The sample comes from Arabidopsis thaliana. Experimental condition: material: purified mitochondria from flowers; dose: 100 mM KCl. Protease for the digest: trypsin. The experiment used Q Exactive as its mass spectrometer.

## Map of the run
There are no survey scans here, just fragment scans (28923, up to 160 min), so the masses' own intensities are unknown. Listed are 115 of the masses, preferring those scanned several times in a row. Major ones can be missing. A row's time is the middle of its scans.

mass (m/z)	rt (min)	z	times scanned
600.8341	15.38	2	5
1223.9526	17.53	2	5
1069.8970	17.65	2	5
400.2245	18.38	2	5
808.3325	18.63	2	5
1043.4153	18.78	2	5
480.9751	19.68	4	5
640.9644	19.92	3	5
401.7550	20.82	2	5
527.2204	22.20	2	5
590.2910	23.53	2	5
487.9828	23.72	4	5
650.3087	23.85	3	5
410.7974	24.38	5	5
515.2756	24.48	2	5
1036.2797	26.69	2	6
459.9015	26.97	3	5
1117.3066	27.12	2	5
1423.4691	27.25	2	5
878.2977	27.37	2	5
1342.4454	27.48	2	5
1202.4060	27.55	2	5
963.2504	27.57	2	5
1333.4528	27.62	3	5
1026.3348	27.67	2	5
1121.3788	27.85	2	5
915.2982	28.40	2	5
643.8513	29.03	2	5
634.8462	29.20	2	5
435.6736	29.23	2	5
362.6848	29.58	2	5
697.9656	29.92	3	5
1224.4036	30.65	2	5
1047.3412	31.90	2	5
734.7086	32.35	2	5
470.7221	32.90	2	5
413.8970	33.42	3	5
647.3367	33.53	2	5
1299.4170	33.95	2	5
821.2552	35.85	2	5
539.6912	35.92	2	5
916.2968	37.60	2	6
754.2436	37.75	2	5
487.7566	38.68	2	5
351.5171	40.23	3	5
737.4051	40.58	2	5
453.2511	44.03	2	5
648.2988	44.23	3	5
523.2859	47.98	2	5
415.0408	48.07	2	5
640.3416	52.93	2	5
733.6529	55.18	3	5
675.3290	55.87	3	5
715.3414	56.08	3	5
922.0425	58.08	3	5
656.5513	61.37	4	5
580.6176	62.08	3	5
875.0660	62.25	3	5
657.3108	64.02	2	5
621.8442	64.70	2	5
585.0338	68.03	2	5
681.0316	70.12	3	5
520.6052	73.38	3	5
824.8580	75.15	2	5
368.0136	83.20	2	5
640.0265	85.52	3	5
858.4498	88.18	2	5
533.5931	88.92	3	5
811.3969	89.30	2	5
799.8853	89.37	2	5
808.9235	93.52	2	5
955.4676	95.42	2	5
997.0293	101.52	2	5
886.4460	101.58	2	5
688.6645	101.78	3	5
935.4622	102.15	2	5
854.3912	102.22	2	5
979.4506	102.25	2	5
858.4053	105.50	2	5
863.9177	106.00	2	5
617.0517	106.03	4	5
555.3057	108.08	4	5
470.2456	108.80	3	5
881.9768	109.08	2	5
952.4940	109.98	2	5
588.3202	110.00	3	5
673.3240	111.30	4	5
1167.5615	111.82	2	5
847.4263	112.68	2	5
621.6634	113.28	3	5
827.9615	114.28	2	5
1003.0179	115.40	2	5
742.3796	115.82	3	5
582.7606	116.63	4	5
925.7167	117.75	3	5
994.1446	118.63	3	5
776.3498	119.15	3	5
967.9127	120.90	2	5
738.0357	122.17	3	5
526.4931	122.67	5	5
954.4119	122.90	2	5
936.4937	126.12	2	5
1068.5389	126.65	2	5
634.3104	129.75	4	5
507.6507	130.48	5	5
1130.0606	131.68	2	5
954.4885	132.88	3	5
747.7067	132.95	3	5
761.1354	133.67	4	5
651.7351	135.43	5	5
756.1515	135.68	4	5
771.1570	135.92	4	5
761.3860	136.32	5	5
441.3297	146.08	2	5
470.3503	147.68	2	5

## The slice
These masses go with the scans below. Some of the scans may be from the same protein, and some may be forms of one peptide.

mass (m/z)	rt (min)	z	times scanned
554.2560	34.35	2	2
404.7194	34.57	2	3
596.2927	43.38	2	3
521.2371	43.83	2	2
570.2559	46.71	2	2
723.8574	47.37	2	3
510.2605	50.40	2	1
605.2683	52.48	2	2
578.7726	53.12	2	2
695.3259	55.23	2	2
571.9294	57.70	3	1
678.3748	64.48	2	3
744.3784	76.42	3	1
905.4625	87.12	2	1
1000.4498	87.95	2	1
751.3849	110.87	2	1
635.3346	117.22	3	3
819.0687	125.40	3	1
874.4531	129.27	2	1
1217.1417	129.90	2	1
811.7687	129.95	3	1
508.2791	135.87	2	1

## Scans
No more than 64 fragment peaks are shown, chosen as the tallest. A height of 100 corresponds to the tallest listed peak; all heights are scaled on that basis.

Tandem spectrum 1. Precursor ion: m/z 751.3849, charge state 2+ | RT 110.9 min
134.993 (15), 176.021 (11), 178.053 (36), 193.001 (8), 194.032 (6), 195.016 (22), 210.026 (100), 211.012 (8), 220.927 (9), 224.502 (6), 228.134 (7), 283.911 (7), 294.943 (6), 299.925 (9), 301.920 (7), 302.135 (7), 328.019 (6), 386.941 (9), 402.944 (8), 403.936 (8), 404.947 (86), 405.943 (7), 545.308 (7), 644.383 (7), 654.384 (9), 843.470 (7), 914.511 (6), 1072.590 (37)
Peak identities: y5 545.308; y6 644.383; y8 843.470; y9 914.511; y11 1072.590; b3 302.135
Suggested sequence: SDVQGTAQAVADALR
ID confidence: high
Source protein: Translation initiation factor IF-2, mitochondrial (At4g11160, Q67ZW2)

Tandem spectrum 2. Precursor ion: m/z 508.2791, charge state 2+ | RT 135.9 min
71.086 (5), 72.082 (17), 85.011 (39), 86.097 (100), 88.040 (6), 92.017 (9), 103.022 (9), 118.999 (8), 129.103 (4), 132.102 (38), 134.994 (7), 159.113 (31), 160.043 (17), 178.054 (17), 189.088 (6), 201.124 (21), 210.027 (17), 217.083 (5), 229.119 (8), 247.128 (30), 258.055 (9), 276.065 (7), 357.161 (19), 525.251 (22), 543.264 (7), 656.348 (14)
Peak identities: y1 132.102; y2 247.128; b3 357.161; b5 543.264; b6 656.348; y2-H2O 229.119; b5-H2O 525.251; imm(V) 72.082; imm(L/I) 86.097; imm(D) 88.040
Suggested sequence: C(+57.02)PVSVLLDI
ID confidence: very high
Source protein: Pentatricopeptide repeat-containing protein At3g15590, mitochondrial (At3g15590, Q9LRP6)

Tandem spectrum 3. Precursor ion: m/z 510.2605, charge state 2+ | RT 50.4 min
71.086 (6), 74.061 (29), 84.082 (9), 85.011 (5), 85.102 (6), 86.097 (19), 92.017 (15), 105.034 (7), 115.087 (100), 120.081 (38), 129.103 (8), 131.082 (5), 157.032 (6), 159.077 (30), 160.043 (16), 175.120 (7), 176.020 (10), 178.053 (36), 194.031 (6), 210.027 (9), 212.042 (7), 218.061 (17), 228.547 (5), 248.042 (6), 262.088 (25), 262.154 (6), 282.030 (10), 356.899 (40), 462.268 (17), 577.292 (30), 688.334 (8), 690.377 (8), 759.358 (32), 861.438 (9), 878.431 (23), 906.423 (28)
Peak identities: y1 175.120; y2 262.154; y4 462.268; y5 577.292; y6 690.377; y9 861.438; b2 159.077; a1 74.061; a2 131.082; imm(L/I) 86.097
Suggested sequence: TGGGGLDLSSR
ID confidence: high
Source protein: Eukaryotic translation initiation factor 3 subunit C (TIF3C1, O49160)

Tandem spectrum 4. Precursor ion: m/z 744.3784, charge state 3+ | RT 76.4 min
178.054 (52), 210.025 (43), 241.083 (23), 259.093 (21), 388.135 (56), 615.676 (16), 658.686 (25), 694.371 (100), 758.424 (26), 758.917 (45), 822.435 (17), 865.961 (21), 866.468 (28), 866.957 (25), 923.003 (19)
Peak identities: y13 2+ 694.371; y14 2+ 758.424; y16 2+ 865.961; b2 259.093; b3 388.135; b2-H2O 241.083; y16 2+ isotope 866.468
Suggested sequence: (+42.01)-SEELSQKPSSAQSLSLREGR
ID confidence: high
Source protein: Tapetal oleosin GRP-17 (GRP17, Q9LY09)

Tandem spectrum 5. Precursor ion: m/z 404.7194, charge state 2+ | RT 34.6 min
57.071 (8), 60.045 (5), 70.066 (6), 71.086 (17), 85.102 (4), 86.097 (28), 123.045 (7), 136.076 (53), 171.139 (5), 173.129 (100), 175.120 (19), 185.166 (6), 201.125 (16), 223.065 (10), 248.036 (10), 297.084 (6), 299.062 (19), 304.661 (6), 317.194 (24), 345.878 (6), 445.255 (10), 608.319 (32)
Peak identities: y1 175.120; y3 317.194; y4 445.255; y5 608.319; y5 2+ 304.661; b2 201.125; a1 60.045; a2 173.129; imm(L/I) 86.097; imm(Y) 136.076
Suggested sequence: SLYQAAR
ID confidence: moderate
Source protein: Small ribosomal subunit protein mL104 (rPPR9) (PNM1, Q9FME4), if the peptide is right

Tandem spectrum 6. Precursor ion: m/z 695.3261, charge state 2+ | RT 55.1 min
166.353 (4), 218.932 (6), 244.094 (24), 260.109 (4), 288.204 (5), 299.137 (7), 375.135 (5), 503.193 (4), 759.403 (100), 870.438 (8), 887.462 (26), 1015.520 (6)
Peak identities: y2 288.204; y7 759.403; y8 887.462; y9 1015.520; b3 244.094; b4 375.135; b5 503.193; y8-NH3 870.438; int. MQ 260.109
Suggested sequence: AGDMQQPSSAELR
ID confidence: high
Source protein: hypothetical protein (At3g18580, A0A384L859)

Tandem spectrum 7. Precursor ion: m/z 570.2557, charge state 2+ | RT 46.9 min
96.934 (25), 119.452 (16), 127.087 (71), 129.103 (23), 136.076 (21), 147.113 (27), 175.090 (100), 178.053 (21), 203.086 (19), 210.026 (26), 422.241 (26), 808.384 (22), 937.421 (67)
Peak identities: y1 147.113; y3 422.241; y6 808.384; y7 937.421; b2 203.086; y1-H2O 129.103; a2 175.090
Suggested sequence: AMEEEQFQK
ID confidence: very high
Source protein: Small ribosomal subunit protein uS15c (AT9943_LOCUS6027, A0A7G2E4H0)

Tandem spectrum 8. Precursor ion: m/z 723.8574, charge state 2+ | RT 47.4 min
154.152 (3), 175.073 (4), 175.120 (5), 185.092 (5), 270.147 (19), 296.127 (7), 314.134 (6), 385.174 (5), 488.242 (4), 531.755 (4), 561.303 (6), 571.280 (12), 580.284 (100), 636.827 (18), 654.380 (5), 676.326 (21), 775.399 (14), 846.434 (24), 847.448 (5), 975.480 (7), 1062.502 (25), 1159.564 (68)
Peak identities: y1 175.120; y4 561.303; y5 676.326; y6 775.399; y7 846.434; y8 975.480; y8 2+ 488.242; y9 1062.502; y9 2+ 531.755; y10 1159.564; y10 2+ 580.284; y11 2+ 636.827; b2 175.073; y10-H2O 2+ 571.280; b3-H2O 270.147; int. PS 185.092; int. PSE-H2O 296.127; int. PSE 314.134; int. PSEA 385.174
Suggested sequence: SSLPSEAVDEKER
ID confidence: very high
Source protein: Serine hydroxymethyltransferase 1, mitochondrial (SHM1, Q9SZJ5)

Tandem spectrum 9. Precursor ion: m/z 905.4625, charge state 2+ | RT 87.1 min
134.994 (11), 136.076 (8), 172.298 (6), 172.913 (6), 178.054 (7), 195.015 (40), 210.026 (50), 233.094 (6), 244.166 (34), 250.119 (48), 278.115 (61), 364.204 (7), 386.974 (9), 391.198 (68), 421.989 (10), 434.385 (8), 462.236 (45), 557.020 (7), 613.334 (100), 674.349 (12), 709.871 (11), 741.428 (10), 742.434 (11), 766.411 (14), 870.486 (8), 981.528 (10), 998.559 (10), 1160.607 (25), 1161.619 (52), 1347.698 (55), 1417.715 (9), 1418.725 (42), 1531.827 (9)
Peak identities: no ion series assigned
Suggested sequence: no peptide assigned

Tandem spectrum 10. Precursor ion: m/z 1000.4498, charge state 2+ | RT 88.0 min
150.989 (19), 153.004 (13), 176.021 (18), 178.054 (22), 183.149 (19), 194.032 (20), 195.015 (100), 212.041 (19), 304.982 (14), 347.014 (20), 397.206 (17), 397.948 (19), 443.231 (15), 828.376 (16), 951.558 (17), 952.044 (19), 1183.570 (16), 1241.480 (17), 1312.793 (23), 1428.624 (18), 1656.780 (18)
Peak identities: no ion series assigned
Suggested sequence: unassigned

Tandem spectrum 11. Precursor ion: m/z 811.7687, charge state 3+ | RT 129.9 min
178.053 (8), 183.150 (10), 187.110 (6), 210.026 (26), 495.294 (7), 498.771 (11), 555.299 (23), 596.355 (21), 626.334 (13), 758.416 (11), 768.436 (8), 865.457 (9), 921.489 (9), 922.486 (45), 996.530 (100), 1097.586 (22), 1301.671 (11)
Peak identities: y6 596.355; y8 768.436; y10 996.530; y10 2+ 498.771; y11 1097.586; y13 1301.671; b5 555.299; b6 626.334; b9 865.457; b10 922.486; int. PQVVA 495.294
Suggested sequence: MPQVVAPAAGPIGFTPMATPGVAPR
ID confidence: high
Source protein: Protein transport protein SEC31 homolog B (SEC31B, Q8L611)

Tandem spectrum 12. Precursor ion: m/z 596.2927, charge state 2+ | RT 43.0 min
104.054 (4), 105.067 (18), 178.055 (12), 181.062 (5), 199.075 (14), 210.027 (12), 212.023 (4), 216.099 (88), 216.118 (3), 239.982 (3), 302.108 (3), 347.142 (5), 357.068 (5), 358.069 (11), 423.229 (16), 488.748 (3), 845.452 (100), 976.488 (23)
Peak identities: y8 845.452; y8 2+ 423.229; y9 976.488; y9 2+ 488.748; b2 216.099; b3 347.142; imm(M) 104.054
Suggested sequence: SQMPSSQGTLR
ID confidence: low
Source protein: Multiple organellar RNA editing factor 4, mitochondrial (MORF4, O48582), if the peptide is right

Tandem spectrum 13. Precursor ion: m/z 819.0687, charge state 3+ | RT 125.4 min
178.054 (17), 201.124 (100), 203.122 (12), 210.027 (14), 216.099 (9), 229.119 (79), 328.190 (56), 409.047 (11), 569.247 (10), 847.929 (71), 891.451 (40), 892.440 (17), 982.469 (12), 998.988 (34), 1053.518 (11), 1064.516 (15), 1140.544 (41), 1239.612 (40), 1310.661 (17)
Peak identities: y7 892.440; b2 201.124; b9-NH3 982.469
Suggested sequence: SLANERDGRSYAELLQDLM(+15.99)EK selected as M+1
ID confidence: low
Source protein: Protein transport protein SEC31 homolog B (SEC31B, Q8L611), if the peptide is right

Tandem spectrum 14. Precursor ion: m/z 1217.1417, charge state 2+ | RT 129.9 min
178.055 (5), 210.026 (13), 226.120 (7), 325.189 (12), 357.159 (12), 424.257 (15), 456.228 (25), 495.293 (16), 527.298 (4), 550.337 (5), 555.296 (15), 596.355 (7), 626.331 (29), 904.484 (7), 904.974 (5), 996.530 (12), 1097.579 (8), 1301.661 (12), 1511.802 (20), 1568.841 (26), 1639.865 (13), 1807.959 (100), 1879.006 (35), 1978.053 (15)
The same neutral mass as scan 11, in a different charge state and at about the same time. Shared peaks include that scan's b5, b6, y6, y10, y11 and y13.
Peak identities: y6 596.355; y10 996.530; y11 1097.579; y13 1301.661; y15 1511.802; y16 1568.841; y17 1639.865; y19 1807.959; y19 2+ 904.484; y20 1879.006; y21 1978.053; b3 357.159; b4 456.228; b5 555.296; b6 626.331; a5 527.298; int. PQ 226.120; int. PQV 325.189; int. PQVV 424.257; int. PQVVA 495.293
Suggested sequence: MPQVVAPAAGPIGFTPMATPGVAPR
ID confidence: high
Source protein: Protein transport protein SEC31 homolog B (SEC31B, Q8L611)

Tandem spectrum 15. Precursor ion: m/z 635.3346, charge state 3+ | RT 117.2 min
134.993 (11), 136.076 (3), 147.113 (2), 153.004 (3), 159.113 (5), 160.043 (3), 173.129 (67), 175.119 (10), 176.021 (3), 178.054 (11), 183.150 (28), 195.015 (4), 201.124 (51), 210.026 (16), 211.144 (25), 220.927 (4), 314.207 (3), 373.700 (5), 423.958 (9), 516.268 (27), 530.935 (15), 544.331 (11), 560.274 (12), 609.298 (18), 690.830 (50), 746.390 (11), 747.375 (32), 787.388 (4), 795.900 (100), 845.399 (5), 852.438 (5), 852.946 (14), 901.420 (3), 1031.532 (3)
Peak identities: y1 175.119; y4 544.331; y6 746.390; y6 2+ 373.700; y9 1031.532; y9 2+ 516.268; y11 2+ 609.298; y12 2+ 690.830; y13 2+ 747.375; y14 2+ 795.900; y14 3+ 530.935; y15 2+ 852.438; b2 201.124; b3 314.207; y8-NH3 901.420; y14-NH3 2+ 787.388; a2 173.129; int. LP-CO 183.150; int. LP 211.144; int. PLYAD 560.274; imm(Y) 136.076
Suggested sequence: SLLPLYADIGDSDNVRR
ID confidence: very high
Source protein: Pentatricopeptide repeat-containing protein At3g15590, mitochondrial (At3g15590, Q9LRP6)

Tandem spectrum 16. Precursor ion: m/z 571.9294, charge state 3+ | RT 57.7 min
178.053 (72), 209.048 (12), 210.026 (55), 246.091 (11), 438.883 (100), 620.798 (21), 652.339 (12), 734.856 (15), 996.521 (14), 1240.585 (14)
Peak identities: y5 652.339; y8 996.521; y10 1240.585; y10 2+ 620.798; y12 2+ 734.856; b2 246.091
Suggested sequence: MNEVDEESKQVSYR
ID confidence: high
Source protein: Heat shock 70 kDa protein 6, chloroplastic (HSP70-6, Q9STW6)

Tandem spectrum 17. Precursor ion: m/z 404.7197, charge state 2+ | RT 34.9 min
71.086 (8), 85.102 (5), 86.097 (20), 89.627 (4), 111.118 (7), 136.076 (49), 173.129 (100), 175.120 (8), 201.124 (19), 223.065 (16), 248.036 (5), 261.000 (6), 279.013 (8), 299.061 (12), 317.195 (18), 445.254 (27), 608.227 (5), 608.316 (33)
Peak identities: y1 175.120; y3 317.195; y4 445.254; y5 608.316; b2 201.124; a2 173.129; imm(L/I) 86.097; imm(Y) 136.076
Suggested sequence: SLYQAAR
ID confidence: moderate
Source protein: Small ribosomal subunit protein mL104 (rPPR9) (PNM1, Q9FME4), if the peptide is right

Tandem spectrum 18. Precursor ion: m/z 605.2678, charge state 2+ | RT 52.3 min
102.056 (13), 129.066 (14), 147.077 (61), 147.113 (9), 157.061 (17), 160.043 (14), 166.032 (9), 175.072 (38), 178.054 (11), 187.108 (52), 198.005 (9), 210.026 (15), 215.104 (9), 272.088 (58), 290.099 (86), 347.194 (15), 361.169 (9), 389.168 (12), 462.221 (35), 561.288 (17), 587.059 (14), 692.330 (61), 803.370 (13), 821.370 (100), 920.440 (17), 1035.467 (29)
Peak identities: y1 147.113; y3 347.194; y4 462.221; y5 561.288; y6 692.330; y7 821.370; y8 920.440; y9 1035.467; b2 175.072; b3 290.099; b4 389.168; b2-H2O 157.061; b3-H2O 272.088; a2 147.077; int. DV-CO 187.108; int. DV 215.104; imm(E) 102.056
Suggested sequence: SSDVEMVDAEK
ID confidence: very high
Source protein: Nucleolin 1 (NUCL1, Q9FVQ1)

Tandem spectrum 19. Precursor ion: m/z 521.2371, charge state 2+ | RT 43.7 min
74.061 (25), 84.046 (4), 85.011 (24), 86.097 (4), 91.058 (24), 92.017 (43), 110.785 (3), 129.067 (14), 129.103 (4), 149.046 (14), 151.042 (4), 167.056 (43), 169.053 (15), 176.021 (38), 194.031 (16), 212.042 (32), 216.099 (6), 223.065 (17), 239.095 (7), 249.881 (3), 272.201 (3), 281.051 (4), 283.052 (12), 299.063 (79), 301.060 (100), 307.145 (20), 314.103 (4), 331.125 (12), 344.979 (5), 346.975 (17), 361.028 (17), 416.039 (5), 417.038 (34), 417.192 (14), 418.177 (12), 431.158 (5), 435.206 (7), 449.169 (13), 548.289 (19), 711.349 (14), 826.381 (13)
Peak identities: y2 307.145; y3 435.206; y4 548.289; y5 711.349; y6 826.381; b2 216.099; b3 331.125; y1-H2O 129.103; y3-H2O 417.192; y3-NH3 418.177; b3-NH3 314.103; a1 74.061; imm(Q-NH3) 84.046; imm(L/I) 86.097
Suggested sequence: TNDYLQC(+57.02)K
ID confidence: very high
Source protein: Small ribosomal subunit protein mS79 (rPPR3b) (At3g13160, Q9LK57)

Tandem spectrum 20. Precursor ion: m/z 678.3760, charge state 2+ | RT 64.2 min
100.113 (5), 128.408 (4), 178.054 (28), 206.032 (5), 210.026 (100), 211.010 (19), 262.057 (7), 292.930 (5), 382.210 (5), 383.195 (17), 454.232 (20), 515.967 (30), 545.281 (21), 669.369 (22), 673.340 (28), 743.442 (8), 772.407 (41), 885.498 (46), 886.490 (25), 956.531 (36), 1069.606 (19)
Peak identities: y5 545.281; y6 673.340; y7 772.407; y8 885.498; y9 956.531; y10 1069.606; b4-H2O 382.210; b4-NH3 383.195; b5-NH3 454.232; precursor-H2O 2+ 669.369
Suggested sequence: QGTLALVQGQGQR
ID confidence: very high
Source protein: Multiple organellar RNA editing factor 4, mitochondrial (MORF4, O48582)

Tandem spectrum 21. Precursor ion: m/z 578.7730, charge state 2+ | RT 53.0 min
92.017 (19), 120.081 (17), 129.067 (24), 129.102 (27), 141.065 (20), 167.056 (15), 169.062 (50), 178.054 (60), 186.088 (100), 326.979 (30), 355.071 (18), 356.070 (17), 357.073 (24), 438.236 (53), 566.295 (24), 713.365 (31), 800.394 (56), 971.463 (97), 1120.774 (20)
Peak identities: y4 438.236; y5 566.295; y6 713.365; y7 800.394; y9 971.463; b2 186.088; y1-H2O 129.102; b2-NH3 169.062; imm(F) 120.081
Suggested sequence: GQGNSFQGSFK
ID confidence: very high
Source protein: Multiple organellar RNA editing factor 4, mitochondrial (MORF4, O48582)

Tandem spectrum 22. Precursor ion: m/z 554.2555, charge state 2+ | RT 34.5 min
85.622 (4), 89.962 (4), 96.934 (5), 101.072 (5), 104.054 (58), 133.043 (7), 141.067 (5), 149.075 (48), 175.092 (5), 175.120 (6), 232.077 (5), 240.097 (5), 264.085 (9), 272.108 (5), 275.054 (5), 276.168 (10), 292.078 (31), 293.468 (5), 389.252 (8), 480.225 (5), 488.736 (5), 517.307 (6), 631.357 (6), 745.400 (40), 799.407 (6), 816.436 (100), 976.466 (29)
Peak identities: y1 175.120; y2 276.168; y3 389.252; y4 517.307; y5 631.357; y6 745.400; y7 816.436; y8 976.466; y8 2+ 488.736; b2 292.078; y7-NH3 799.407; y8-NH3 2+ 480.225; a2 264.085; int. C(+57.02)A 232.077; imm(Q) 101.072; imm(M) 104.054; imm(C(cam)) 133.043
Suggested sequence: MC(+57.02)ANNQLTR
ID confidence: very high
Source protein: Small ribosomal subunit protein mL104 (rPPR9) (PNM1, Q9FME4)

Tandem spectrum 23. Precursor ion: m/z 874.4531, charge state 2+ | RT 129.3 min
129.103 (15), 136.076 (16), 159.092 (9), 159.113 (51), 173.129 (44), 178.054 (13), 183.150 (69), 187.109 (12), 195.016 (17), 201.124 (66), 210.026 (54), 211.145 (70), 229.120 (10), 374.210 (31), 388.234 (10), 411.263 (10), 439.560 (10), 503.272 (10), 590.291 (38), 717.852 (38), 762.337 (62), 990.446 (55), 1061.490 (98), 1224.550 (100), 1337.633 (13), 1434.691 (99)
Against scan 15, the neutral mass is about 156.09 Da lighter. Recurring here: scan 15's b2. Moved by the same mass, divided by the ion's charge: that scan's y4 to 388.234 (y3 here), y6 to 590.291 (y5 here), y14 2+ to 717.852 (y13 2+ here).
Peak identities: y3 388.234; y5 590.291; y7 762.337; y9 990.446; y10 1061.490; y11 1224.550; y12 1337.633; y13 1434.691; y13 2+ 717.852; b2 201.124; b4 411.263; a2 173.129; int. LP-CO 183.150; int. LP 211.145; int. DI 229.120; int. PLY 374.210; imm(Y) 136.076
Suggested sequence: SLLPLYADIGDSDNVR
ID confidence: high
Source protein: Pentatricopeptide repeat-containing protein At3g15590, mitochondrial (At3g15590, Q9LRP6)

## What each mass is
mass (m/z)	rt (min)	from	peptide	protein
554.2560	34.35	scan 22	MC(+57.02)ANNQLTR	PNM1
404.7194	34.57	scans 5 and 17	SLYQAAR (uncertain)	PNM1, if the peptide is right
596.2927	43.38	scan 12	SQMPSSQGTLR (uncertain)	MORF4, if the peptide is right
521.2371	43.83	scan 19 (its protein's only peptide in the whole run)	TNDYLQC(+57.02)K	At3g13160 (rests on one peptide)
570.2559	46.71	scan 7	AMEEEQFQK	Small ribosomal subunit protein uS15c (A0A7G2E4H0)
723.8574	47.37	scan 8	SSLPSEAVDEKER	SHM1
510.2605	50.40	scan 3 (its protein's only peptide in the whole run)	TGGGGLDLSSR	TIF3C1 (rests on one peptide)
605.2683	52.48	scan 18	SSDVEMVDAEK	NUCL1
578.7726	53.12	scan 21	GQGNSFQGSFK	MORF4
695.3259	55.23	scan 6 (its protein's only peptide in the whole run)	AGDMQQPSSAELR	hypothetical protein (A0A384L859) (rests on one peptide)
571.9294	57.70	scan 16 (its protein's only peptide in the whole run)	MNEVDEESKQVSYR	HSP70-6 (rests on one peptide)
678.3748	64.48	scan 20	QGTLALVQGQGQR	MORF4
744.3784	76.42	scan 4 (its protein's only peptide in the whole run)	(+42.01)-SEELSQKPSSAQSLSLREGR	GRP17 (rests on one peptide)
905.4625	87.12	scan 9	unknown	-
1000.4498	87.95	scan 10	unknown	-
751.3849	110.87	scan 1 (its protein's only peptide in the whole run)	SDVQGTAQAVADALR	Translation initiation factor IF-2, mitochondrial (Q67ZW2) (rests on one peptide)
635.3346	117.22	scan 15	SLLPLYADIGDSDNVRR	At3g15590
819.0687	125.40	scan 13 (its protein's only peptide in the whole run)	SLANERDGRSYAELLQDLM(+15.99)EK selected as M+1 (only a guess)	SEC31B, if the peptide is right (rests on one peptide)
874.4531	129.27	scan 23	SLLPLYADIGDSDNVR	At3g15590
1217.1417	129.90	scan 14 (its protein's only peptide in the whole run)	MPQVVAPAAGPIGFTPMATPGVAPR	SEC31B (rests on one peptide)
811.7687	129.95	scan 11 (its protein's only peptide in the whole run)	MPQVVAPAAGPIGFTPMATPGVAPR	SEC31B (rests on one peptide)
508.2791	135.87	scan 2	C(+57.02)PVSVLLDI	At3g15590

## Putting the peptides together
- Scans 2, 15 and 23: 3 peptides of Pentatricopeptide repeat-containing protein At3g15590, mitochondrial (At3g15590, Q9LRP6). These scans cover residues 386-402 and 602-610 of its 610 residues.
- Scans 20 and 21: 2 peptides of Multiple organellar RNA editing factor 4, mitochondrial (MORF4, O48582). These scans cover residues 241-253 and 279-289 of its 723 residues. Scan 12 may belong here too.